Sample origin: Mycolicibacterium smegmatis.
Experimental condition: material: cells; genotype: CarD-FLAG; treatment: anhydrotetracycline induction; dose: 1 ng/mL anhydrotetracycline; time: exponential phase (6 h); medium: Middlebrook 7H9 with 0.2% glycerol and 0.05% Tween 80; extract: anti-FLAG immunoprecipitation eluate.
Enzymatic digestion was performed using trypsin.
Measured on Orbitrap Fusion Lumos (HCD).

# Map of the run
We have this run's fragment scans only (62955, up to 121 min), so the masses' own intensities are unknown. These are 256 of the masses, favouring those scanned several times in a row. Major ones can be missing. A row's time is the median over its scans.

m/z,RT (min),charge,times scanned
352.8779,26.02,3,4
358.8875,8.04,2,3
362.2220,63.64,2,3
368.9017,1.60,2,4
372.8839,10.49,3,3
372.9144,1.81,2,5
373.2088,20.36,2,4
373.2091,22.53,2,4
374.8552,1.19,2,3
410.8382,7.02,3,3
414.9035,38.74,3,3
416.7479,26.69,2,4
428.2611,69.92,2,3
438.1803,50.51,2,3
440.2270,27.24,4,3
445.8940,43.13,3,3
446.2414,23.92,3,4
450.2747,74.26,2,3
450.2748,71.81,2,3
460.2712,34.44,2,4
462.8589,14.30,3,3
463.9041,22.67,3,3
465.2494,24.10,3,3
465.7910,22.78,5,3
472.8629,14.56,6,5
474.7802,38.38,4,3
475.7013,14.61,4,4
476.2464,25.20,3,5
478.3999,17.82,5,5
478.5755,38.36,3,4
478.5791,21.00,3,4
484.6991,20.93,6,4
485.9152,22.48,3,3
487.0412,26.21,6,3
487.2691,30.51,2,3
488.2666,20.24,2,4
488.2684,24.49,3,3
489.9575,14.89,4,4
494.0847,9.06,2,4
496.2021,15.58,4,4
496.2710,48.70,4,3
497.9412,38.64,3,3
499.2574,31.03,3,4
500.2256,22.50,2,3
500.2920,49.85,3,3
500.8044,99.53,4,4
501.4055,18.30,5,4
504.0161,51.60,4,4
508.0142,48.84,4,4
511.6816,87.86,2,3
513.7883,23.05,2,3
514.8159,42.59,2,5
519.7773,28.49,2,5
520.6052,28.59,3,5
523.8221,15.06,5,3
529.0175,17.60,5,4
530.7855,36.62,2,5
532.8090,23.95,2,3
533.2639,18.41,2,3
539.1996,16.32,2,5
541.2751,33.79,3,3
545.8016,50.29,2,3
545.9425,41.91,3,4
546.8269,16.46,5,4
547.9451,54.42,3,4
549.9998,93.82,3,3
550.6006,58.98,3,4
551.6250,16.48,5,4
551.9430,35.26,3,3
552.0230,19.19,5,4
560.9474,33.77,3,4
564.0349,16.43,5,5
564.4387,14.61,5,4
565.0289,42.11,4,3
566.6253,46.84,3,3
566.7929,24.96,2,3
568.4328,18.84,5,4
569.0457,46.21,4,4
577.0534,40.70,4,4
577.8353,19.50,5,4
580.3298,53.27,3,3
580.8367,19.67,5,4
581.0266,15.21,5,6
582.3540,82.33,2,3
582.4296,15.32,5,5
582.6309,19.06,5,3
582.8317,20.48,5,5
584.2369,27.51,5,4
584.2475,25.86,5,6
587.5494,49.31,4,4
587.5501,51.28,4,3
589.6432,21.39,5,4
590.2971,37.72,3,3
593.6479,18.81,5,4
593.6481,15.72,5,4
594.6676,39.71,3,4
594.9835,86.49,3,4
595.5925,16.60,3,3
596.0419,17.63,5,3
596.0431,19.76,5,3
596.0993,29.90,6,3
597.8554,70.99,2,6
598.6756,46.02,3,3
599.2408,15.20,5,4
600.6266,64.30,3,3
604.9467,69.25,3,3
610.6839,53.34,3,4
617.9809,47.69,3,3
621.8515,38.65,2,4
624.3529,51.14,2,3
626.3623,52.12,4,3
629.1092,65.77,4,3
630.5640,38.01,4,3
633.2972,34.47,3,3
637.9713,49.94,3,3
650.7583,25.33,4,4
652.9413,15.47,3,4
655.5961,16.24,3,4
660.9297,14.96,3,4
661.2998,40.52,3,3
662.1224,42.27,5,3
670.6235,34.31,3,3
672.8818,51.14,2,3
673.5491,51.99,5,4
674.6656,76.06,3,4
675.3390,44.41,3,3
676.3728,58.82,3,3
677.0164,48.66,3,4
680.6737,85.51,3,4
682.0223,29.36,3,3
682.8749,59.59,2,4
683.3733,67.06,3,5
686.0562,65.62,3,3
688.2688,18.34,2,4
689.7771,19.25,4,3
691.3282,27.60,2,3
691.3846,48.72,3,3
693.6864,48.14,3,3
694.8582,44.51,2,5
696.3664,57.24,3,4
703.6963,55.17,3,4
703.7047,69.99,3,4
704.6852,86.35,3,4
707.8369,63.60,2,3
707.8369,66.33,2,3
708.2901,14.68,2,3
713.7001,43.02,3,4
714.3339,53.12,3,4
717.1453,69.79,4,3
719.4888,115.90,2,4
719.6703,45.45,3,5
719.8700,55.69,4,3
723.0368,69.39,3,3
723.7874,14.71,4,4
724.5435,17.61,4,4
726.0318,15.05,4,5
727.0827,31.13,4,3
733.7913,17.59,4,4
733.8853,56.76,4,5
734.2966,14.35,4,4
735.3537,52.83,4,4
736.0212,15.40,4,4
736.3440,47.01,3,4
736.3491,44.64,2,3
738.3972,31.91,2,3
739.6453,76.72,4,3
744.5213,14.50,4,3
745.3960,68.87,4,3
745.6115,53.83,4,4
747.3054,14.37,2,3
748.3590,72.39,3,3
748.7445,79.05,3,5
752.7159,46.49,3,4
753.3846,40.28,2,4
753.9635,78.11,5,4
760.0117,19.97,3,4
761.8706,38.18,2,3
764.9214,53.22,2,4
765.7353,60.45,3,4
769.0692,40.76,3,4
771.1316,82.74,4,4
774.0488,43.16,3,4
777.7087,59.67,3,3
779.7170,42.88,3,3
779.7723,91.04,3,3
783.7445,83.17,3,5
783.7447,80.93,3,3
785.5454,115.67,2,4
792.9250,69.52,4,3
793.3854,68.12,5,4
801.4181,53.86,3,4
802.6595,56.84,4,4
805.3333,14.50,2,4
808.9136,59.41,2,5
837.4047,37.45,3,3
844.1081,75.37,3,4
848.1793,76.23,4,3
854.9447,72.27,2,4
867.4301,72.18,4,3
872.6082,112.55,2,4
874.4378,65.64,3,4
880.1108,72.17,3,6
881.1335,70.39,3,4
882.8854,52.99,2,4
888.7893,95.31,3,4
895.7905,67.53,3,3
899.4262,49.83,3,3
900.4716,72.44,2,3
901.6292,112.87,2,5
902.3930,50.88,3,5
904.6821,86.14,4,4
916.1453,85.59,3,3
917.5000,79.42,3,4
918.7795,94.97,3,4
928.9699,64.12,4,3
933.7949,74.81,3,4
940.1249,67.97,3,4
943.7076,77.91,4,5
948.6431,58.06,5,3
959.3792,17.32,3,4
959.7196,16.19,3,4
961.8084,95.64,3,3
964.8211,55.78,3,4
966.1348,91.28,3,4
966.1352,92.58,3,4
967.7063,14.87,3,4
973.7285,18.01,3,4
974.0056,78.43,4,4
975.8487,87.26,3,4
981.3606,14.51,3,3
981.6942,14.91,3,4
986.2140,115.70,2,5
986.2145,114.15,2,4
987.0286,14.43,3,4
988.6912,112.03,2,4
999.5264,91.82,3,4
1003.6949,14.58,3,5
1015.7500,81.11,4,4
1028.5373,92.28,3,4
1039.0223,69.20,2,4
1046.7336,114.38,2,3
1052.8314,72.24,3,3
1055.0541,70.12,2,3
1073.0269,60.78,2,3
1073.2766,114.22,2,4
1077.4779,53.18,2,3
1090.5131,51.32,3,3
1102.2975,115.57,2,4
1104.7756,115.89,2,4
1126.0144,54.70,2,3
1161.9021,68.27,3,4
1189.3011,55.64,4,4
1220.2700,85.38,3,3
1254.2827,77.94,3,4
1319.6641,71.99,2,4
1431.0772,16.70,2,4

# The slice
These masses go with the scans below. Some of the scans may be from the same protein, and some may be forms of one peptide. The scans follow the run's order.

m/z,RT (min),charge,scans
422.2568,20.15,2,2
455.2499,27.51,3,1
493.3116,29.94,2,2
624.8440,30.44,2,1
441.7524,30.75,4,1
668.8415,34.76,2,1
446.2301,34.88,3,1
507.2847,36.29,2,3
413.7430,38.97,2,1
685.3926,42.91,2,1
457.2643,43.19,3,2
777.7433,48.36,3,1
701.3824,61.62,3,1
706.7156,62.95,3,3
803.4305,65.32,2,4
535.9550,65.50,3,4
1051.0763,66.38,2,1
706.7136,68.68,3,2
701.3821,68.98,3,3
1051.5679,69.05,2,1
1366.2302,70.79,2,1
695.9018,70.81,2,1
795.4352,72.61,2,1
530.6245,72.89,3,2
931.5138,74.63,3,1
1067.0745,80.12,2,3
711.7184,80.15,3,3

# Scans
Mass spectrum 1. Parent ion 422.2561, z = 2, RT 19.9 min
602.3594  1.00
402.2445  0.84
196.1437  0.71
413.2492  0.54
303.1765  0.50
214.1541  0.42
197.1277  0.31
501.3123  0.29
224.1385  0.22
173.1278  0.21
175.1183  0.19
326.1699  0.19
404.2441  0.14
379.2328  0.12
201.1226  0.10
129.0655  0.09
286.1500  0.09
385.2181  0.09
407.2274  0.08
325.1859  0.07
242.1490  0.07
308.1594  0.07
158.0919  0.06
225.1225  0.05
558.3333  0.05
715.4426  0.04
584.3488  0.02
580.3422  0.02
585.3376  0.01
Best match: QITVVGAR (0.99)
Labelled peaks: 175.1183 (y1 +R) | 303.1765 (y3 +GA) | 402.2445 (y4 +V) | 501.3123 (y5 +V) | 602.3594 (y6 +T) | 715.4426 (y7 +I) | 242.1490 (b2 +QI) | 158.0919 (y1-NH3) | 286.1500 (y3-NH3) | 385.2181 (y4-NH3) | 584.3488 (y6-H2O) | 585.3376 (y6-NH3) | 224.1385 (b2-H2O) | 225.1225 (b2-NH3) | 325.1859 (b3-H2O) | 326.1699 (b3-NH3) | 580.3422 (b6-H2O) | 214.1541 (a2) | 413.2492 (precursor-H2O++) | 129.0655 (int(GA)) | 173.1278 (int(TV-CO)) | 201.1226 (int(TV))

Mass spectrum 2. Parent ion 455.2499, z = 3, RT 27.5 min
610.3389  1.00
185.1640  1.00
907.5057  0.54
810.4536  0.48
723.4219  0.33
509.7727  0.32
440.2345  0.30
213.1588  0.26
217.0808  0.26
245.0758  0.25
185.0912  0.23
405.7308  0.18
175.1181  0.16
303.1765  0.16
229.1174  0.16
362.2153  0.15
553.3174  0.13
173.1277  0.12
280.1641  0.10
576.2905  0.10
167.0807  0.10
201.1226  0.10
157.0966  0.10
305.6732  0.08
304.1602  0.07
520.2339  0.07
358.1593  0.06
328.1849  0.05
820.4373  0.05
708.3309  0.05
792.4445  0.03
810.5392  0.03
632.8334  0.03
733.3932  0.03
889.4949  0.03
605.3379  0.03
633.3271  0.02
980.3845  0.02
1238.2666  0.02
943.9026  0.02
Best match: VLDEPSIGLHQR (0.99)
Labelled peaks: 175.1181 (y1 +R) | 303.1765 (y2 +Q) | 440.2345 (y3 +H) | 553.3174 (y4 +L) | 610.3389 (y5 +G) | 305.6732 (y5++) | 723.4219 (y6 +I) | 362.2153 (y6++) | 810.4536 (y7 +S) | 405.7308 (y7++) | 907.5057 (y8 +P) | 576.2905 (y10++ +DE) | 632.8334 (y11++ +L) | 213.1588 (b2 +VL) | 328.1849 (b3 +D) | 792.4445 (y7-H2O) | 889.4949 (y8-H2O) | 509.7727 (y9-H2O++) | 185.1640 (a2) | 157.0966 (int(PS-CO)) | 167.0807 (int(PS-H2O)) | 173.1277 (int(SI-CO)) | 185.0912 (int(PS)) | 201.1226 (int(SI)) | 217.0808 (int(DE-CO)) | 229.1174 (int(LD)) | 245.0758 (int(DE)) | 358.1593 (int(LDE)) | 605.3379 (int(PSIGLH))

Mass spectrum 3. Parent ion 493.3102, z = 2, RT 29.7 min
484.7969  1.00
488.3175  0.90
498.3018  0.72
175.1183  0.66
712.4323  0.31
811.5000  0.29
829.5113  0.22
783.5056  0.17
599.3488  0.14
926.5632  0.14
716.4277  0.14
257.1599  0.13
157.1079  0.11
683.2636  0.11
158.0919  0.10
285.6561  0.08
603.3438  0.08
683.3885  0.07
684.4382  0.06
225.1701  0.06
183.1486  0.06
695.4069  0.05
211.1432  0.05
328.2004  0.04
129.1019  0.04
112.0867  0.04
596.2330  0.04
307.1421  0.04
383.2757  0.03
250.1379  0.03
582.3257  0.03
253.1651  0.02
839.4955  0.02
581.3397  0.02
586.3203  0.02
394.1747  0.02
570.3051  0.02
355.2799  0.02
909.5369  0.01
Best match: RLIDTLVR (0.99)
Labelled peaks: 175.1183 (y1 +R) | 488.3175 (y4 +TLV) | 603.3438 (y5 +D) | 716.4277 (y6 +I) | 829.5113 (y7 +L) | 383.2757 (b3 +RLI) | 498.3018 (b4 +D) | 599.3488 (b5 +T) | 712.4323 (b6 +L) | 811.5000 (b7 +V) | 157.1079 (y1-H2O) | 158.0919 (y1-NH3) | 257.1599 (y2-NH3) | 586.3203 (y5-NH3) | 253.1651 (b2-NH3) | 581.3397 (b5-H2O) | 582.3257 (b5-NH3) | 695.4069 (b6-NH3) | 355.2799 (a3) | 684.4382 (a6) | 783.5056 (a7) | 484.7969 (precursor-NH3++) | 112.0867 (imm. R-NH3)
Further peaks fit a co-eluting peptide: C(cam)LKAPILSDSSC(cam)K [z=3] - 307.1421 (y2) | 394.1747 (y3) | 570.3051 (b5) | 596.2330 (y5) | 683.2636 (y6) | 683.3885 (b6)

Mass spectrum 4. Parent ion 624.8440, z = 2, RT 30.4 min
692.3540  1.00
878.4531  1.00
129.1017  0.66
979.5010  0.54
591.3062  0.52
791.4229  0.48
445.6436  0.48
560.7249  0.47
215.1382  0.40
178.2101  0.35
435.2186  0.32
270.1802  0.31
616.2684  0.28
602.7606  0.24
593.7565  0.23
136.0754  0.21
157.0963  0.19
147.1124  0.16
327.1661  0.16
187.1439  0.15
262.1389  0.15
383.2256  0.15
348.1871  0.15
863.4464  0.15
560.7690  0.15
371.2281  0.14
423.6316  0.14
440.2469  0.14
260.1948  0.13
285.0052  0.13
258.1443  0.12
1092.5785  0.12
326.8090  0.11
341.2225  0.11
Best match: GVLTSVTGVSGSGK (0.99)
Labelled peaks: 147.1124 (y1 +K) | 348.1871 (y4 +GSG) | 435.2186 (y5 +S) | 591.3062 (y7 +GV) | 692.3540 (y8 +T) | 791.4229 (y9 +V) | 878.4531 (y10 +S) | 979.5010 (y11 +T) | 1092.5785 (y12 +L) | 157.0963 (b2 +GV) | 270.1802 (b3 +L) | 371.2281 (b4 +T) | 440.2469 (b5-H2O) | 129.1017 (a2) | 187.1439 (int(LT-CO)) | 215.1382 (int(LT)) | 258.1443 (int(VTG))

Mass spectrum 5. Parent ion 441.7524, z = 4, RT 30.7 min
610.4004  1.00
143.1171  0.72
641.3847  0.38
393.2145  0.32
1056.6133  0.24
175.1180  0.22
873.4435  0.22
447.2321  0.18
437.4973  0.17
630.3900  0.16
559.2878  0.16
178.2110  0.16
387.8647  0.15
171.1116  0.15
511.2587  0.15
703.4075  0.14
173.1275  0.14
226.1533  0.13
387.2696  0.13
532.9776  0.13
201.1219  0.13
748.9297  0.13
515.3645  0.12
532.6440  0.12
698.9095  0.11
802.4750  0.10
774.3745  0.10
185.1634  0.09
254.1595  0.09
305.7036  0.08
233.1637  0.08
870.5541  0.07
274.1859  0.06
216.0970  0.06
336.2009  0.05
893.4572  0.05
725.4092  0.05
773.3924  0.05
Best match: HTRVNGLDQLDKLVR (0.99)
Labelled peaks: 175.1180 (y1 +R) | 274.1859 (y2 +V) | 387.2696 (y3 +L) | 515.3645 (y4 +K) | 630.3900 (y5 +D) | 893.4572 (b8) | 447.2321 (b8++) | 511.2587 (b9++ +Q) | 559.2878 (b10-NH3++) | 437.4973 (precursor-NH3++++)

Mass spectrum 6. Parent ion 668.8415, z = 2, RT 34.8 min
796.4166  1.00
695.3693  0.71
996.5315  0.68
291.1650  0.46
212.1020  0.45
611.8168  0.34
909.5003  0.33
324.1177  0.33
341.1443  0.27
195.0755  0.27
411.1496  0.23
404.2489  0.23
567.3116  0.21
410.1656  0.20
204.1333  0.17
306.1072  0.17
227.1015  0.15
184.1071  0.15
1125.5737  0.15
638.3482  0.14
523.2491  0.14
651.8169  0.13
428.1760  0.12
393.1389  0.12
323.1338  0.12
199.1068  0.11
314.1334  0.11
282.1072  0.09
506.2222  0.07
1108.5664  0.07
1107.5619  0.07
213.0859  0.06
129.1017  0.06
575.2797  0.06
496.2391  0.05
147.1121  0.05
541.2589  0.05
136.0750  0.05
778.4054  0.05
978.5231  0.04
Best match: NPESLTGAYLSGK (0.99)
Labelled peaks: 147.1121 (y1 +K) | 204.1333 (y2 +G) | 291.1650 (y3 +S) | 404.2489 (y4 +L) | 567.3116 (y5 +Y) | 638.3482 (y6 +A) | 695.3693 (y7 +G) | 796.4166 (y8 +T) | 909.5003 (y9 +L) | 996.5315 (y10 +S) | 1125.5737 (y11 +E) | 611.8168 (y12++ +P) | 212.1020 (b2 +NP) | 341.1443 (b3 +E) | 428.1760 (b4 +S) | 541.2589 (b5 +L) | 129.1017 (y1-H2O) | 778.4054 (y8-H2O) | 978.5231 (y10-H2O) | 1107.5619 (y11-H2O) | 195.0755 (b2-NH3) | 323.1338 (b3-H2O) | 324.1177 (b3-NH3) | 410.1656 (b4-H2O) | 411.1496 (b4-NH3) | 523.2491 (b5-H2O) | 184.1071 (a2) | 199.1068 (int(PE-CO)) | 227.1015 (int(PE)) | 314.1334 (int(PES)) | 136.0750 (imm. Y) | 1108.5664 (y11-H2O iso1)

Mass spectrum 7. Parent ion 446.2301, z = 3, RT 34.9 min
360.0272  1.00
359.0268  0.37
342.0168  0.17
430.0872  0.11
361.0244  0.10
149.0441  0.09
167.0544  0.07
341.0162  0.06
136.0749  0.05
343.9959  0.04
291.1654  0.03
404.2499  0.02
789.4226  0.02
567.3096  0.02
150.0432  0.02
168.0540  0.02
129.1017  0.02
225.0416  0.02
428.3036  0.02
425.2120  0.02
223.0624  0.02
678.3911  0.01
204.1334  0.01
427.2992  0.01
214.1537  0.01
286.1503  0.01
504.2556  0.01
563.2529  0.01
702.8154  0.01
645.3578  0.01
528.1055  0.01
Same neutral mass as scan 6, at another charge and at about the same time. The peaks in common include that scan's y2, y3, y4 and y5.
Best match: NPESLTGAYLSGK (0.90)
Labelled peaks: 204.1334 (y2 +GK) | 291.1654 (y3 +S) | 404.2499 (y4 +L) | 567.3096 (y5 +Y) | 129.1017 (y1-H2O) | 136.0749 (imm. Y)

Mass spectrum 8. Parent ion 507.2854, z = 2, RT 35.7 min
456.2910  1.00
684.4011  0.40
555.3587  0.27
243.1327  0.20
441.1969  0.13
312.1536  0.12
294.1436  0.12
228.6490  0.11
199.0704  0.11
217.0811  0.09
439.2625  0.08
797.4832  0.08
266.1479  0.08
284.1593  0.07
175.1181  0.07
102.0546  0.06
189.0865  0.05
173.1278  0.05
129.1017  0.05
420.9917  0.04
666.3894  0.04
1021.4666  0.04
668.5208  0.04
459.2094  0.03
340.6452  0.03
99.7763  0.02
Best match: ESIEVPAIR (0.99)
Labelled peaks: 175.1181 (y1 +R) | 456.2910 (y4 +PAI) | 228.6490 (y4++) | 555.3587 (y5 +V) | 684.4011 (y6 +E) | 797.4832 (y7 +I) | 217.0811 (b2 +ES) | 459.2094 (b4 +IE) | 439.2625 (y4-NH3) | 666.3894 (y6-H2O) | 199.0704 (b2-H2O) | 312.1536 (b3-H2O) | 441.1969 (b4-H2O) | 102.0546 (a1) | 189.0865 (a2) | 243.1327 (int(IE))

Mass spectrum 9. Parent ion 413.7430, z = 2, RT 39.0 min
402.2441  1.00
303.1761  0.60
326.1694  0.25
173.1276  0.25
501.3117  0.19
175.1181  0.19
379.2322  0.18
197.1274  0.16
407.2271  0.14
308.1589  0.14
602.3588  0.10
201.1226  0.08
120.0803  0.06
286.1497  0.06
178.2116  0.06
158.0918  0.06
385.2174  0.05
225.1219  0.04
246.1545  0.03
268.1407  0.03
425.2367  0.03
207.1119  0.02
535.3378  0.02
Relative to scan 1, the neutral mass is about 17.03 Da lighter. The peaks in common include scan 1's y1, y3, y4, y5 and y6. Shifted by that mass: that scan's b2 to 225.1219.
Best match: (pyro)-QITVVGAR (0.99)
Labelled peaks: 175.1181 (y1 +R) | 246.1545 (y2 +A) | 303.1761 (y3 +G) | 402.2441 (y4 +V) | 501.3117 (y5 +V) | 602.3588 (y6 +T) | 225.1219 (b2 +(pyro)-QI) | 326.1694 (b3 +T) | 425.2367 (b4 +V) | 158.0918 (y1-NH3) | 286.1497 (y3-NH3) | 385.2174 (y4-NH3) | 207.1119 (b2-H2O) | 308.1589 (b3-H2O) | 407.2271 (b4-H2O) | 197.1274 (a2) | 173.1276 (int(TV-CO)) | 201.1226 (int(TV))

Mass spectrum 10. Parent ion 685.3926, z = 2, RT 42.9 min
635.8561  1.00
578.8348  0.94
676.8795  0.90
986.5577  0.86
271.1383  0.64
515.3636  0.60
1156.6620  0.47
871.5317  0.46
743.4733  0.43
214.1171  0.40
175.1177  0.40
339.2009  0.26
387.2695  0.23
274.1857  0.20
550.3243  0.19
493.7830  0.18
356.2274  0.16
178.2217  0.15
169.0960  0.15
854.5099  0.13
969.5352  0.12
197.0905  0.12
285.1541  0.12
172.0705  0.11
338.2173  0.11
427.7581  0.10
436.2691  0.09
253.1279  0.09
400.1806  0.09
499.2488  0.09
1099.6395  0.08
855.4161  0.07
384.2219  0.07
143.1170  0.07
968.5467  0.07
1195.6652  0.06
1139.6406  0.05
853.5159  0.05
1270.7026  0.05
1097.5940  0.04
Against scan 5, this peptide measures about 394.21 Da lighter. Recurring here: scan 5's y1, y2, y3 and y4. Moved by the same mass: that scan's b8 to 499.2488 (b5 here).
Best match: VNGLDQLDKLVR (0.99)
Labelled peaks: 175.1177 (y1 +R) | 274.1857 (y2 +V) | 387.2695 (y3 +L) | 515.3636 (y4 +K) | 743.4733 (y6 +LD) | 871.5317 (y7 +Q) | 436.2691 (y7++) | 986.5577 (y8 +D) | 493.7830 (y8++) | 1099.6395 (y9 +L) | 550.3243 (y9++) | 1156.6620 (y10 +G) | 578.8348 (y10++) | 1270.7026 (y11 +N) | 635.8561 (y11++) | 214.1171 (b2 +VN) | 271.1383 (b3 +G) | 384.2219 (b4 +L) | 499.2488 (b5 +D) | 855.4161 (b8 +QLD) | 1195.6652 (b11 +KLV) | 853.5159 (y7-H2O) | 854.5099 (y7-NH3) | 427.7581 (y7-NH3++) | 968.5467 (y8-H2O) | 969.5352 (y8-NH3) | 1139.6406 (y10-NH3) | 197.0905 (b2-NH3) | 253.1279 (b3-H2O) | 356.2274 (a4) | 676.8795 (precursor-NH3++) | 172.0705 (int(NG)) | 285.1541 (int(NGL)) | 400.1806 (int(NGLD))

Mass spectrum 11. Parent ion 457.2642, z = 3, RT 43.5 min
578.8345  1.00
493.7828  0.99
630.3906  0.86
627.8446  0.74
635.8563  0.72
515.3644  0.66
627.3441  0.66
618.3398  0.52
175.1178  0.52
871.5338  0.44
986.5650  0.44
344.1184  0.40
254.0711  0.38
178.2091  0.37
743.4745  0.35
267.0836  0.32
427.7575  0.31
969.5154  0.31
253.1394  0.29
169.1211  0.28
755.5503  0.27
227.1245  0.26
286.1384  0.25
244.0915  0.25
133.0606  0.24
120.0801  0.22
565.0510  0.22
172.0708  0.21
The same neutral mass as scan 10, in a different charge state. Shared peaks include scan 10's y1, y4, y6, y7, y8, y8++, y10++ and y11++.
Best match: VNGLDQLDKLVR (0.99)
Labelled peaks: 175.1178 (y1 +R) | 515.3644 (y4 +KLV) | 630.3906 (y5 +D) | 743.4745 (y6 +L) | 871.5338 (y7 +Q) | 986.5650 (y8 +D) | 493.7828 (y8++) | 578.8345 (y10++ +GL) | 635.8563 (y11++ +N) | 427.7575 (y7-NH3++) | 627.3441 (y11-NH3++) | 172.0708 (int(NG)) | 244.0915 (int(DQ)) | 286.1384 (int(GLD)) | 627.8446 (y11-NH3++ iso1)

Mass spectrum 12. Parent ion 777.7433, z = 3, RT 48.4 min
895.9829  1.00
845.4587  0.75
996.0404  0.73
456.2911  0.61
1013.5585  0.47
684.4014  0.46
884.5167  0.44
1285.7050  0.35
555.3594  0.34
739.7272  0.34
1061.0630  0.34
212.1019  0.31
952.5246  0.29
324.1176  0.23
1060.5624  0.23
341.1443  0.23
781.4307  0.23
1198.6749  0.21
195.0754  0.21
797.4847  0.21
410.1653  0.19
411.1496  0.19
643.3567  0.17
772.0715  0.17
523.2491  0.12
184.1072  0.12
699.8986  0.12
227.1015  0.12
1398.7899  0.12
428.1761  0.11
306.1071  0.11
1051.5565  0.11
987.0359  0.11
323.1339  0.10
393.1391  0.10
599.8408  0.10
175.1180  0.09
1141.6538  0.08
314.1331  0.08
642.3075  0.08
Relative to scan 7, the neutral mass is about 994.54 Da heavier. Shifted by that mass: scan 7's y2 to 1198.6749 (y11 here), y3 to 1285.7050 (y12 here), y4 to 1398.7899 (y13 here).
Best match: NPESLTGAYLSGKESIEVPAIR (0.99)
Labelled peaks: 175.1180 (y1 +R) | 456.2911 (y4 +PAI) | 555.3594 (y5 +V) | 684.4014 (y6 +E) | 797.4847 (y7 +I) | 884.5167 (y8 +S) | 1013.5585 (y9 +E) | 1141.6538 (y10 +K) | 1198.6749 (y11 +G) | 599.8408 (y11++) | 1285.7050 (y12 +S) | 643.3567 (y12++) | 1398.7899 (y13 +L) | 699.8986 (y13++) | 781.4307 (y14++ +Y) | 845.4587 (y16++ +GA) | 895.9829 (y17++ +T) | 952.5246 (y18++ +L) | 996.0404 (y19++ +S) | 1060.5624 (y20++ +E) | 739.7272 (y21+++ +P) | 212.1019 (b2 +NP) | 341.1443 (b3 +E) | 428.1761 (b4 +S) | 642.3075 (b6 +LT) | 987.0359 (y19-H2O++) | 1051.5565 (y20-H2O++) | 195.0754 (b2-NH3) | 323.1339 (b3-H2O) | 324.1176 (b3-NH3) | 410.1653 (b4-H2O) | 411.1496 (b4-NH3) | 523.2491 (b5-H2O) | 184.1072 (a2) | 772.0715 (precursor-NH3+++) | 227.1015 (int(PE)) | 314.1331 (int(PES)) | 1061.0630 (y20++ iso1)

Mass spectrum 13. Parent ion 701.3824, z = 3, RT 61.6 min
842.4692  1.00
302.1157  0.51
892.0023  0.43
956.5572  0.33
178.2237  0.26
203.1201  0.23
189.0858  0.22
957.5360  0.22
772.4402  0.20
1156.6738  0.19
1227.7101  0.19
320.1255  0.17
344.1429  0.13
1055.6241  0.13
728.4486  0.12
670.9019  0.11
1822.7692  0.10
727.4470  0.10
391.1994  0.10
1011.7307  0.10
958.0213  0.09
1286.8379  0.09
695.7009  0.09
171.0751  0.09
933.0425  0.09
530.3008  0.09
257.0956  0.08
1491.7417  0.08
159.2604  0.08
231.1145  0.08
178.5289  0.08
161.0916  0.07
Best match: STMVN(deam)DILATVLANKLNGAR (0.95)
Labelled peaks: 530.3008 (y5) | 772.4402 (y7 +NK) | 956.5572 (y9 +LA) | 1055.6241 (y10 +V) | 1156.6738 (y11 +T) | 1227.7101 (y12 +A) | 670.9019 (y13++ +L) | 727.4470 (y14++ +I) | 842.4692 (y16++ +N(deam)D) | 892.0023 (y17++ +V) | 189.0858 (b2 +ST) | 320.1255 (b3 +M) | 171.0751 (b2-H2O) | 302.1157 (b3-H2O) | 161.0916 (a2) | 695.7009 (precursor-NH3+++) | 203.1201 (int(MV-CO)) | 231.1145 (int(MV)) | 344.1429 (int(N(deam)DI))

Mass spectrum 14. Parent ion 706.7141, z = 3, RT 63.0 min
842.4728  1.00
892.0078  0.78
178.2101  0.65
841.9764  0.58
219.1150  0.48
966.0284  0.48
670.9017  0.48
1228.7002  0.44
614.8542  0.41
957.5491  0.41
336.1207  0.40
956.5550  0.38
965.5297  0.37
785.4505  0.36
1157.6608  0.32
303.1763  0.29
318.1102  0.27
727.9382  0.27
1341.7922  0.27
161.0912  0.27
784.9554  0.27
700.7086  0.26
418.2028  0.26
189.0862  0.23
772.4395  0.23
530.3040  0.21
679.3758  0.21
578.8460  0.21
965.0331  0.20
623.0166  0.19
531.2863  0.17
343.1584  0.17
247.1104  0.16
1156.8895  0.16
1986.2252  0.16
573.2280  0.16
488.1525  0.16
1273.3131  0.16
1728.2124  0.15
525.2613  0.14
Against scan 13, this peptide measures about 16.00 Da heavier. Shared peaks include that scan's b2, y16++ and y17++. Moved by the same mass: that scan's b3 to 336.1207.
Best match: STM(ox)VNDILATVLANKLN(deam)GAR (0.90)
Labelled peaks: 303.1763 (y3 +GAR) | 418.2028 (y4 +N(deam)) | 531.2863 (y5 +L) | 957.5491 (y9) | 1157.6608 (y11 +TV) | 1228.7002 (y12 +A) | 614.8542 (y12++) | 1341.7922 (y13 +L) | 727.9382 (y14++ +I) | 785.4505 (y15++ +D) | 842.4728 (y16++ +N) | 892.0078 (y17++ +V) | 965.5297 (y18++ +M(ox)) | 189.0862 (b2 +ST) | 336.1207 (b3 +M(ox)) | 318.1102 (b3-H2O) | 161.0912 (a2) | 700.7086 (precursor-H2O+++) | 219.1150 (int(M(ox)V-CO)) | 247.1104 (int(M(ox)V)) | 343.1584 (int(NDI)) | 966.0284 (y18++ iso1)

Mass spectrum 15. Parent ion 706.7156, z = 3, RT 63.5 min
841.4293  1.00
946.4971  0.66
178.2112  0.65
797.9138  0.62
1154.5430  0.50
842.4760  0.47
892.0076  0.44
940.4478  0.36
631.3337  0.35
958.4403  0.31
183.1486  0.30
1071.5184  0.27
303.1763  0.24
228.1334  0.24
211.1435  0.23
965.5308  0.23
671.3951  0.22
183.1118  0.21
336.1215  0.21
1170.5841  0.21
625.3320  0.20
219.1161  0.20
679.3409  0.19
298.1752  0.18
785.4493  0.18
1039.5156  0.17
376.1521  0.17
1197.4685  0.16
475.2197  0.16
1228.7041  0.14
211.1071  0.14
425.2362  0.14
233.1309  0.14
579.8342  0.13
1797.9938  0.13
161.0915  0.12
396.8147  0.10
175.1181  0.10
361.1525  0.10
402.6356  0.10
Same precursor as scan 14. Recurring here: scan 14's b3, y3, y12, y15++, y16++, y17++ and y18++.
Best match: STM(ox)VNDILATVLANKLN(deam)GAR (0.80); alternatively STM(ox)VNDILATVLAN(deam)KLNGAR (0.10)
The site of the modification is ambiguous.
Labelled peaks under the best match: 175.1181 (y1 +R) | 303.1763 (y3 +GA) | 1228.7041 (y12) | 671.3951 (y13++ +L) | 785.4493 (y15++ +DI) | 842.4760 (y16++ +N) | 892.0076 (y17++ +V) | 965.5308 (y18++ +M(ox)) | 336.1215 (b3 +STM(ox)) | 161.0915 (a2) | 361.1525 (int(M(ox)VN))

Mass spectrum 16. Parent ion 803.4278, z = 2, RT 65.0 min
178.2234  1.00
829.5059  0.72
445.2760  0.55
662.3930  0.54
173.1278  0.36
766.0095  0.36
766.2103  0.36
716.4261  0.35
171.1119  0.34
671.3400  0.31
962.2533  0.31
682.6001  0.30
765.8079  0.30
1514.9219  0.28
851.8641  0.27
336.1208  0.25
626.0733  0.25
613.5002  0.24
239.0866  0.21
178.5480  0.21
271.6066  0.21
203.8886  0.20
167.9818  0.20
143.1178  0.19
Against scan 14, this peptide measures about 512.28 Da lighter. Recurring here: that scan's b3. Moved by the same mass: that scan's y9 to 445.2760 (y4 here), y12 to 716.4261 (y7 here), y13 to 829.5059 (y8 here).
Best match: STM(ox)VNDILATVLANK (0.90)
Labelled peaks: 445.2760 (y4) | 716.4261 (y7 +ATV) | 829.5059 (y8 +L) | 336.1208 (b3 +STM(ox))

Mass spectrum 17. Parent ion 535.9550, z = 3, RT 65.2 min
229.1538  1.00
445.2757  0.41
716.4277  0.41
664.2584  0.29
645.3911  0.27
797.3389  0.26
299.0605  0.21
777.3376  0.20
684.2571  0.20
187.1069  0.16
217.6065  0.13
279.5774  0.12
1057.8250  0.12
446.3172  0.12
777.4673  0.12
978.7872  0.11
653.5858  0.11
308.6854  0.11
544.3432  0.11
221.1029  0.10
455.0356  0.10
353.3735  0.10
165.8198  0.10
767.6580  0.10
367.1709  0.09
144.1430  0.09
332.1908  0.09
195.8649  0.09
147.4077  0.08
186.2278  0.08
Relative to scan 14, this peptide measures about 512.28 Da lighter. Moved by the same mass: scan 14's y9 to 445.2757 (y4 here), y11 to 645.3911 (y6 here), y12 to 716.4277 (y7 here).
Best match: STM(ox)VNDILATVLANK (0.99)
Labelled peaks: 332.1908 (y3 +ANK) | 445.2757 (y4 +L) | 544.3432 (y5 +V) | 645.3911 (y6 +T) | 716.4277 (y7 +A) | 664.2584 (b6) | 777.3376 (b7 +I)

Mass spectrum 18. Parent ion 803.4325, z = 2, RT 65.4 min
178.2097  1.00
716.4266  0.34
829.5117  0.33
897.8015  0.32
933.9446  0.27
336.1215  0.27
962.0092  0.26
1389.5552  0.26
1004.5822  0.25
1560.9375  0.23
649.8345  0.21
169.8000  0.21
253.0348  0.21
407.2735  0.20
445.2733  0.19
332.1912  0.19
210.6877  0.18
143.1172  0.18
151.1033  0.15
The same neutral mass as scan 17, at another charge and at about the same time. The peaks in common include scan 17's y3, y4 and y7.
Best match: STM(ox)VNDILATVLANK (0.90)
Labelled peaks: 332.1912 (y3 +ANK) | 445.2733 (y4 +L) | 716.4266 (y7 +ATV) | 829.5117 (y8 +L) | 336.1215 (b3 +STM(ox))

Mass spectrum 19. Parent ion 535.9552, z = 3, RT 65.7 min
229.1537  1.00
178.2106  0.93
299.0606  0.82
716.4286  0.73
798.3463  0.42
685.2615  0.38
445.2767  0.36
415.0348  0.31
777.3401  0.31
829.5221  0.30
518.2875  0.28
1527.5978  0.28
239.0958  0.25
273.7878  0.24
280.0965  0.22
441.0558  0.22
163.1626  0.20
Same precursor as scan 17. Recurring here: scan 17's b7, y4 and y7.
Best match: STM(ox)VNDILATVLANK (0.60)
Labelled peaks: 445.2767 (y4) | 716.4286 (y7 +ATV) | 829.5221 (y8 +L) | 777.3401 (b7)

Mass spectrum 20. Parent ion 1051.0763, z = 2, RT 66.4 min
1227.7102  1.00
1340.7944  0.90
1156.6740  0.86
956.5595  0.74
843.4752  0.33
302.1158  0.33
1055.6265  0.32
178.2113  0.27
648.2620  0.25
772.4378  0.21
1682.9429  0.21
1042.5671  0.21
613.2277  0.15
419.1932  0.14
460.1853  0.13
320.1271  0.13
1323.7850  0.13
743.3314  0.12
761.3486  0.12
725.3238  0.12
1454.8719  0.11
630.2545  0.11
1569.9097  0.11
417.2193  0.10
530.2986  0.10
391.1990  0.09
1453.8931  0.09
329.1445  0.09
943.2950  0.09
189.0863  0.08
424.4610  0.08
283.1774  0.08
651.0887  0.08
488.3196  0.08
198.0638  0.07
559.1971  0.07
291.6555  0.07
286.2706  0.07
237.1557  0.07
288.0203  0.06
Compared with scan 13, this peptide measures about 0.99 Da lighter. Shared peaks include scan 13's b2, b3, y5, y7, y9, y10, y11 and y12.
Best match: STMVNDILATVLANKLNGAR (0.99)
Labelled peaks: 417.2193 (y4) | 530.2986 (y5 +L) | 772.4378 (y7 +NK) | 843.4752 (y8 +A) | 956.5595 (y9 +L) | 1055.6265 (y10 +V) | 1156.6740 (y11 +T) | 1227.7102 (y12 +A) | 1340.7944 (y13 +L) | 1682.9429 (y16 +NDI) | 189.0863 (b2 +ST) | 320.1271 (b3 +M) | 419.1932 (b4 +V) | 648.2620 (b6 +ND) | 761.3486 (b7 +I) | 302.1158 (b3-H2O) | 630.2545 (b6-H2O) | 743.3314 (b7-H2O) | 391.1990 (a4) | 329.1445 (int(VND)) | 460.1853 (int(MVND))

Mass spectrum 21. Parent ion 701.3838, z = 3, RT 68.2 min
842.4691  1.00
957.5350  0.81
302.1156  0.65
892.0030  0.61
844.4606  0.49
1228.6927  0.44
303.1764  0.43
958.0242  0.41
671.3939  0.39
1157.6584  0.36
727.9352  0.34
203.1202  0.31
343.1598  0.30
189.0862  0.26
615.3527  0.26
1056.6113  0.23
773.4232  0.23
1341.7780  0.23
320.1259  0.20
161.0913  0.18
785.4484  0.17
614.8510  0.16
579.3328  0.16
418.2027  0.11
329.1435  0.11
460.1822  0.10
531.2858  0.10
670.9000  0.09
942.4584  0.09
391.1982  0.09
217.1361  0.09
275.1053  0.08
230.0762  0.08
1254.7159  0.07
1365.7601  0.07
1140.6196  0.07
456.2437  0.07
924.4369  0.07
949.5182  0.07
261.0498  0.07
Same precursor as scan 13, but 7 min later. A modification may sit on another residue here, which would move the fragments between the two sites. The peaks in common include scan 13's b2, b3, y16++ and y17++.
Best match: STMVNDILATVLANKLN(deam)GAR (0.99)
Labelled peaks: 303.1764 (y3 +GAR) | 418.2027 (y4 +N(deam)) | 531.2858 (y5 +L) | 773.4232 (y7 +NK) | 844.4606 (y8 +A) | 957.5350 (y9 +L) | 1056.6113 (y10 +V) | 1157.6584 (y11 +T) | 579.3328 (y11++) | 1228.6927 (y12 +A) | 614.8510 (y12++) | 1341.7780 (y13 +L) | 671.3939 (y13++) | 727.9352 (y14++ +I) | 785.4484 (y15++ +D) | 842.4691 (y16++ +N) | 892.0030 (y17++ +V) | 189.0862 (b2 +ST) | 320.1259 (b3 +M) | 302.1156 (b3-H2O) | 161.0913 (a2) | 230.0762 (int(ND)) | 329.1435 (int(VND)) | 343.1598 (int(NDI)) | 456.2437 (int(NDIL)) | 460.1822 (int(MVND))

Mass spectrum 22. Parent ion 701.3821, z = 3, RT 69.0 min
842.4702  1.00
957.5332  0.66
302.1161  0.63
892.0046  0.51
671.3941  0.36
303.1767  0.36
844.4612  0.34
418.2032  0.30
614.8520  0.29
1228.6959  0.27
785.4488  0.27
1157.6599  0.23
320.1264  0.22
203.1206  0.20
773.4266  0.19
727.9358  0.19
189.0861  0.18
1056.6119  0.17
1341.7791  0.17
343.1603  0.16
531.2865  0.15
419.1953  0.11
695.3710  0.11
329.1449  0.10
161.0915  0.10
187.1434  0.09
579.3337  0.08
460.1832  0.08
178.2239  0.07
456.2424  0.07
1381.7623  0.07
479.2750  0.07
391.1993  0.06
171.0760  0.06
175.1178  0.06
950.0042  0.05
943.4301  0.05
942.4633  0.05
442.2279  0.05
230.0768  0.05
The same precursor as scan 13, but 7 min later. A modification may sit on another residue here, which would move the fragments between the two sites. Shared peaks include scan 13's b2, b3, y16++ and y17++.
Best match: STMVNDILATVLANKLN(deam)GAR (0.99)
Labelled peaks: 175.1178 (y1 +R) | 303.1767 (y3 +GA) | 418.2032 (y4 +N(deam)) | 531.2865 (y5 +L) | 773.4266 (y7 +NK) | 844.4612 (y8 +A) | 479.2750 (y9++ +L) | 1056.6119 (y10 +V) | 1157.6599 (y11 +T) | 579.3337 (y11++) | 1228.6959 (y12 +A) | 614.8520 (y12++) | 1341.7791 (y13 +L) | 671.3941 (y13++) | 727.9358 (y14++ +I) | 785.4488 (y15++ +D) | 842.4702 (y16++ +N) | 892.0046 (y17++ +V) | 189.0861 (b2 +ST) | 320.1264 (b3 +M) | 419.1953 (b4 +V) | 171.0760 (b2-H2O) | 302.1161 (b3-H2O) | 161.0915 (a2) | 391.1993 (a4) | 695.3710 (precursor-H2O+++) | 230.0768 (int(ND)) | 329.1449 (int(VND)) | 343.1603 (int(NDI)) | 442.2279 (int(VNDI)) | 456.2424 (int(NDIL)) | 460.1832 (int(MVND))

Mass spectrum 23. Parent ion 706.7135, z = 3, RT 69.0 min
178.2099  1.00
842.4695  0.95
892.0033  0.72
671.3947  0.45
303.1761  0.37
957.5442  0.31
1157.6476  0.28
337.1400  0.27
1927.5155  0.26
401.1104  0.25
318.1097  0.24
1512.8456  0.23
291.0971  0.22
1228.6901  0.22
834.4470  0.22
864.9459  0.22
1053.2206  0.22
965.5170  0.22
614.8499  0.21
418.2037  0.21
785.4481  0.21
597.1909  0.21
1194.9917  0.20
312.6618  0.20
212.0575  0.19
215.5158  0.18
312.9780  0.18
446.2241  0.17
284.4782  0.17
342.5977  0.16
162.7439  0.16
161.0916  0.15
Same precursor as scan 14, but 6 min later. The peaks in common include scan 14's y9, y11, y12, y12++, y15++, y16++, y17++ and y18++.
Best match: STM(ox)VNDILATVLANKLN(deam)GAR (0.98)
Labelled peaks: 303.1761 (y3 +GAR) | 418.2037 (y4 +N(deam)) | 957.5442 (y9) | 1157.6476 (y11 +TV) | 1228.6901 (y12 +A) | 614.8499 (y12++) | 671.3947 (y13++ +L) | 785.4481 (y15++ +DI) | 842.4695 (y16++ +N) | 892.0033 (y17++ +V) | 965.5170 (y18++ +M(ox)) | 318.1097 (b3-H2O) | 161.0916 (a2)

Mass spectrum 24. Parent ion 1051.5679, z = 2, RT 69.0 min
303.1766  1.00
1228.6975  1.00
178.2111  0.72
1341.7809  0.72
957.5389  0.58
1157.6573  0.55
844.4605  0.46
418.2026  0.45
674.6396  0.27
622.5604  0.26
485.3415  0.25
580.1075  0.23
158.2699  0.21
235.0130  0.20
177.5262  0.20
The same neutral mass as scan 22, in a different charge state and at about the same time. The peaks in common include that scan's y3, y4, y8, y11, y12 and y13.
Best match: STMVNDILATVLANKLN(deam)GAR (0.90)
Labelled peaks: 303.1766 (y3 +GAR) | 418.2026 (y4 +N(deam)) | 844.4605 (y8) | 957.5389 (y9 +L) | 1157.6573 (y11 +TV) | 1228.6975 (y12 +A) | 1341.7809 (y13 +L)

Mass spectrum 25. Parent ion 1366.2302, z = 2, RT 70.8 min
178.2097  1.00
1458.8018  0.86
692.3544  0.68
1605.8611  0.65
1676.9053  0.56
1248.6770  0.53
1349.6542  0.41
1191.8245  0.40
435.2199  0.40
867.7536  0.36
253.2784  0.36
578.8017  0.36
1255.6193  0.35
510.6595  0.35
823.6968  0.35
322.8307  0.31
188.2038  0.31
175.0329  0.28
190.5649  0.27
Best match: ENNLKEIDVAFPLGVLTSVTGVSGSGK (0.60)
Labelled peaks: 435.2199 (y5) | 692.3544 (y8 +TGV) | 1248.6770 (y14) | 1458.8018 (y16 +PL) | 1605.8611 (y17 +F) | 1676.9053 (y18 +A) | 1255.6193 (b11-H2O)

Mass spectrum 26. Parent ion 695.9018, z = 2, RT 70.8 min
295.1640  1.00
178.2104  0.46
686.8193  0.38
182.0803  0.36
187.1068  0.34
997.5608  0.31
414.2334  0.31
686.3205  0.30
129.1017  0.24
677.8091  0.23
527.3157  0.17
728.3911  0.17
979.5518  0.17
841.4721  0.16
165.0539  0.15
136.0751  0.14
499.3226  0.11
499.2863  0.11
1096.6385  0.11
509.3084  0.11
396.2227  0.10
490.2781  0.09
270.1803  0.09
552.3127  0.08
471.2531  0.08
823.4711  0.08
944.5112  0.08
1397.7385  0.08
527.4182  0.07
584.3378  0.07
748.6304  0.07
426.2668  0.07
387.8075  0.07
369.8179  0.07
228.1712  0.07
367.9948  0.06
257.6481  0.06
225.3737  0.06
Best match: LATQIGSGLVGVLY (0.99)
Labelled peaks: 182.0803 (y1 +Y) | 295.1640 (y2 +L) | 414.2334 (b4) | 527.3157 (b5 +I) | 584.3378 (b6 +G) | 728.3911 (b8 +SG) | 841.4721 (b9 +L) | 997.5608 (b11 +VG) | 1096.6385 (b12 +V) | 396.2227 (b4-H2O) | 509.3084 (b5-H2O) | 823.4711 (b9-H2O) | 979.5518 (b11-H2O) | 499.3226 (a5) | 270.1803 (int(GLV)) | 136.0751 (imm. Y)

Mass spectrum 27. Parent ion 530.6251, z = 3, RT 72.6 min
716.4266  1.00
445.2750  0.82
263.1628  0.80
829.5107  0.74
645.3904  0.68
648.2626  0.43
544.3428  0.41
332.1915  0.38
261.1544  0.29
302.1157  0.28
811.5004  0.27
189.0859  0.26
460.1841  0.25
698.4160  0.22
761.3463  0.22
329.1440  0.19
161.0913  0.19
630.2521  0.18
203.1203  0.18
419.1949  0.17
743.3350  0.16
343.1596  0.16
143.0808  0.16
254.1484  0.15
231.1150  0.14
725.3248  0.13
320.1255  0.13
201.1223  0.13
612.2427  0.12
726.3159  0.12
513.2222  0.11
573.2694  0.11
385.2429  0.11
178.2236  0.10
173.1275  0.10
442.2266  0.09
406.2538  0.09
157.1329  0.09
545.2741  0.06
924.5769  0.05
Against scan 16, the neutral mass is about 15.99 Da lighter. Shared peaks include that scan's y4, y7 and y8. Moved by the same mass: that scan's b3 to 320.1255.
Best match: STMVNDILATVLANK (0.99)
Labelled peaks: 261.1544 (y2 +NK) | 332.1915 (y3 +A) | 445.2750 (y4 +L) | 544.3428 (y5 +V) | 645.3904 (y6 +T) | 716.4266 (y7 +A) | 829.5107 (y8 +L) | 189.0859 (b2 +ST) | 320.1255 (b3 +M) | 419.1949 (b4 +V) | 648.2626 (b6 +ND) | 761.3463 (b7 +I) | 698.4160 (y7-H2O) | 811.5004 (y8-H2O) | 406.2538 (y8-H2O++) | 924.5769 (y9-H2O) | 302.1157 (b3-H2O) | 630.2521 (b6-H2O) | 743.3350 (b7-H2O) | 161.0913 (a2) | 173.1275 (int(TV-CO)) | 201.1223 (int(TV)) | 203.1203 (int(MV-CO)) | 231.1150 (int(MV)) | 329.1440 (int(VND)) | 343.1596 (int(NDI)) | 385.2429 (int(LATV)) | 442.2266 (int(VNDI)) | 460.1841 (int(MVND))

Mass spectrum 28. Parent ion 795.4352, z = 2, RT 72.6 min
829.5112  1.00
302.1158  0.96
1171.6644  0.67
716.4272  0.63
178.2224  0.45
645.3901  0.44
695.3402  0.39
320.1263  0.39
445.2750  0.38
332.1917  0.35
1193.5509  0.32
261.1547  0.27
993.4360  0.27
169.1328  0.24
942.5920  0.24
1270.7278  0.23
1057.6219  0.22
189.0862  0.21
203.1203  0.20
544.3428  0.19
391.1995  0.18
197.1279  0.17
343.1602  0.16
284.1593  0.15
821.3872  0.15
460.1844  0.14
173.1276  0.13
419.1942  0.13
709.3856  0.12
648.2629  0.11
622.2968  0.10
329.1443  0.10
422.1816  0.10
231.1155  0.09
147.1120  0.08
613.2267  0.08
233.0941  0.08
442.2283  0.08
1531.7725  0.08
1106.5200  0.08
Same neutral mass as scan 27, at another charge and at about the same time. Recurring here: scan 27's b6, y2, y3, y4, y5, y6, y7 and y8.
Best match: STMVNDILATVLANK (0.99)
Labelled peaks: 147.1120 (y1 +K) | 261.1547 (y2 +N) | 332.1917 (y3 +A) | 445.2750 (y4 +L) | 544.3428 (y5 +V) | 645.3901 (y6 +T) | 716.4272 (y7 +A) | 829.5112 (y8 +L) | 942.5920 (y9 +I) | 1057.6219 (y10 +D) | 1171.6644 (y11 +N) | 1270.7278 (y12 +V) | 189.0862 (b2 +ST) | 320.1263 (b3 +M) | 419.1942 (b4 +V) | 648.2629 (b6 +ND) | 302.1158 (b3-H2O) | 391.1995 (a4) | 203.1203 (int(MV-CO)) | 231.1155 (int(MV)) | 233.0941 (int(TM)) | 329.1443 (int(VND)) | 343.1602 (int(NDI)) | 442.2283 (int(VNDI)) | 460.1844 (int(MVND))

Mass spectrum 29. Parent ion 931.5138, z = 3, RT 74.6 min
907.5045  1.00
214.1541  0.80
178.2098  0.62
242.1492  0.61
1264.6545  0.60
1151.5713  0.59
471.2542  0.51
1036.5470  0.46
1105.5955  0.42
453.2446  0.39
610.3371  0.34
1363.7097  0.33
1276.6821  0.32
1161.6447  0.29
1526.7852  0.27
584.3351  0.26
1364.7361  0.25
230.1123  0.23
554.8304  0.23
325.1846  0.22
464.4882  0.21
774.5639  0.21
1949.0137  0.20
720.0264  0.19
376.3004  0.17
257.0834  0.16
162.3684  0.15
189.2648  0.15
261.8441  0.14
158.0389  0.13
Best match: (cam)-LATQIGSGLVGVLYVLDEPSIGLHQR (0.40)
Labelled peaks: 610.3371 (y5) | 907.5045 (y8 +PSI) | 1036.5470 (y9 +E) | 1151.5713 (y10 +D) | 1264.6545 (y11 +L) | 1526.7852 (y13 +YV) | 1161.6447 (y22++) | 242.1492 (b2 +(cam)-LA) | 471.2542 (b4 +TQ) | 584.3351 (b5 +I) | 325.1846 (b3-H2O) | 453.2446 (b4-H2O) | 214.1541 (a2) | 230.1123 (int(TQ))

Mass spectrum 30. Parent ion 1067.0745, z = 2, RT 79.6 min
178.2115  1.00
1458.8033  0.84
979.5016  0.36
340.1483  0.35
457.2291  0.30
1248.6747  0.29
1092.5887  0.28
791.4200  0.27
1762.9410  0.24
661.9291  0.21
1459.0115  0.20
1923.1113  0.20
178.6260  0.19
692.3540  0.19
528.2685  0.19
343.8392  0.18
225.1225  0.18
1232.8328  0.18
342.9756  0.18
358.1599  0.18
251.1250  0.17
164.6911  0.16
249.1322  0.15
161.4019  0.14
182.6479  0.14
Against scan 4, the neutral mass is about 884.46 Da heavier. Recurring here: that scan's y8, y9, y11 and y12.
Best match: EIDVAFPLGVLTSVTGVSGSGK (0.90)
Labelled peaks: 692.3540 (y8) | 791.4200 (y9 +V) | 979.5016 (y11 +TS) | 1092.5887 (y12 +L) | 1248.6747 (y14 +GV) | 1458.8033 (y16 +PL) | 358.1599 (b3 +EID) | 457.2291 (b4 +V) | 528.2685 (b5 +A) | 225.1225 (b2-H2O) | 340.1483 (b3-H2O)

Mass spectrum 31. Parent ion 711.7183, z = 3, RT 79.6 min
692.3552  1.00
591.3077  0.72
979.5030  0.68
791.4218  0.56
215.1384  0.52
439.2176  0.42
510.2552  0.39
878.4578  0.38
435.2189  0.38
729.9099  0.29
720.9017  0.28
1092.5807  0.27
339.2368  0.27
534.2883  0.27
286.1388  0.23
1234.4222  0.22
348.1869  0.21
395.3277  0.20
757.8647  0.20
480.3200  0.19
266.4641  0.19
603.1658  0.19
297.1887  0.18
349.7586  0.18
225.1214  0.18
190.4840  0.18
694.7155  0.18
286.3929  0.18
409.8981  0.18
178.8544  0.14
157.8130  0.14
Same neutral mass as scan 30, in a different charge state and at about the same time. Shared peaks include that scan's y8, y9, y11 and y12.
Best match: EIDVAFPLGVLTSVTGVSGSGK (0.90)
Labelled peaks: 348.1869 (y4) | 435.2189 (y5 +S) | 534.2883 (y6 +V) | 591.3077 (y7 +G) | 692.3552 (y8 +T) | 791.4218 (y9 +V) | 878.4578 (y10 +S) | 979.5030 (y11 +T) | 1092.5807 (y12 +L) | 729.9099 (y16++) | 720.9017 (y16-H2O++) | 225.1214 (b2-H2O) | 439.2176 (b4-H2O) | 510.2552 (b5-H2O) | 215.1384 (a2) | 286.1388 (int(DVA)) | 480.3200 (int(PLGVL))

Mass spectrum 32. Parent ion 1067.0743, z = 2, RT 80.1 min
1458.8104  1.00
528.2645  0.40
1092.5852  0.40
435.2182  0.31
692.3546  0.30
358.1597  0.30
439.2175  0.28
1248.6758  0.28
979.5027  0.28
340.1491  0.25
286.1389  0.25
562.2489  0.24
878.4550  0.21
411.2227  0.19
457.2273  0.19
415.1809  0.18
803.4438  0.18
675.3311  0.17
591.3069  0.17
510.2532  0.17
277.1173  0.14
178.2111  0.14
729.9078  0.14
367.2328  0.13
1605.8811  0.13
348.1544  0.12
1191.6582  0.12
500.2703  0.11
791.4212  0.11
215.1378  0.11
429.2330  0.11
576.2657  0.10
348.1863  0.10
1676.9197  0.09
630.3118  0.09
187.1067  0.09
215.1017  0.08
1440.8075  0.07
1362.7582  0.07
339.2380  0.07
The same precursor as scan 30. Shared peaks include scan 30's b4, b5, y8, y9, y11, y12, y14 and y16.
Best match: EIDVAFPLGVLTSVTGVSGSGK (0.99)
Labelled peaks: 348.1863 (y4) | 435.2182 (y5 +S) | 591.3069 (y7 +GV) | 692.3546 (y8 +T) | 791.4212 (y9 +V) | 878.4550 (y10 +S) | 979.5027 (y11 +T) | 1092.5852 (y12 +L) | 1191.6582 (y13 +V) | 1248.6758 (y14 +G) | 1458.8104 (y16 +PL) | 729.9078 (y16++) | 1605.8811 (y17 +F) | 803.4438 (y17++) | 1676.9197 (y18 +A) | 358.1597 (b3 +EID) | 457.2273 (b4 +V) | 528.2645 (b5 +A) | 675.3311 (b6 +F) | 187.1067 (y2-NH3) | 1440.8075 (y16-H2O) | 340.1491 (b3-H2O) | 439.2175 (b4-H2O) | 510.2532 (b5-H2O) | 215.1378 (a2) | 429.2330 (a4) | 500.2703 (a5) | 215.1017 (int(DV)) | 286.1389 (int(DVA)) | 367.2328 (int(PLGV))

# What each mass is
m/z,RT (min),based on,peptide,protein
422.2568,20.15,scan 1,QITVVGAR,uvrA
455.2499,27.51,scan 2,VLDEPSIGLHQR,uvrA
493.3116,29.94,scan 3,RLIDTLVR,uvrA
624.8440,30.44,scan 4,GVLTSVTGVSGSGK,uvrA
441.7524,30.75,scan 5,HTRVNGLDQLDKLVR,uvrA
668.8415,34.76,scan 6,NPESLTGAYLSGK,uvrA
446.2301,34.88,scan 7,NPESLTGAYLSGK,uvrA
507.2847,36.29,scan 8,ESIEVPAIR,uvrA
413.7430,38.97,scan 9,(pyro)-QITVVGAR,uvrA
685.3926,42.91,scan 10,VNGLDQLDKLVR,uvrA
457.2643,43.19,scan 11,VNGLDQLDKLVR,uvrA
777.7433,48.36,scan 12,NPESLTGAYLSGKESIEVPAIR,uvrA
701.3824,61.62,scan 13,STMVN(deam)DILATVLANKLNGAR,uvrA
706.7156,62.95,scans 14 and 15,STM(ox)VNDILATVLANKLN(deam)GAR,uvrA
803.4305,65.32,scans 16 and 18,STM(ox)VNDILATVLANK,uvrA
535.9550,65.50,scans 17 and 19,STM(ox)VNDILATVLANK,uvrA
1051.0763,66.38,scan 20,STMVNDILATVLANKLNGAR,uvrA
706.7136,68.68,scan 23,STM(ox)VNDILATVLANKLN(deam)GAR,uvrA
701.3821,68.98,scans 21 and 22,STMVNDILATVLANKLN(deam)GAR,uvrA
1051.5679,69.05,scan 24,STMVNDILATVLANKLN(deam)GAR,uvrA
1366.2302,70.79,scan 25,ENNLKEIDVAFPLGVLTSVTGVSGSGK (uncertain),"uvrA, if the peptide is right"
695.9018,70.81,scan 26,LATQIGSGLVGVLY,uvrA
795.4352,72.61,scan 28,STMVNDILATVLANK,uvrA
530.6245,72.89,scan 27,STMVNDILATVLANK,uvrA
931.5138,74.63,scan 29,(cam)-LATQIGSGLVGVLYVLDEPSIGLHQR (only a guess),"uvrA, if the peptide is right"
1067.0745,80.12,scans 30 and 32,EIDVAFPLGVLTSVTGVSGSGK,uvrA
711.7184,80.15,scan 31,EIDVAFPLGVLTSVTGVSGSGK,uvrA

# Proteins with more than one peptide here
- Scans 1, 2, 3, 4, 5, 6, 7, 8, 9, 10, 11, 12, 13, 14, 15, 16, 17, 18, 20, 21, 22, 23, 24, 26, 27, 28, 30, 31 and 32: 13 peptides of UvrABC system protein A (uvrA, A0QYW4). These scans cover residues 508-533, 537-544, 594-615, 623-630, 636-677 and 683-697 of its 964 residues. Scans 19, 25 and 29 may belong here too.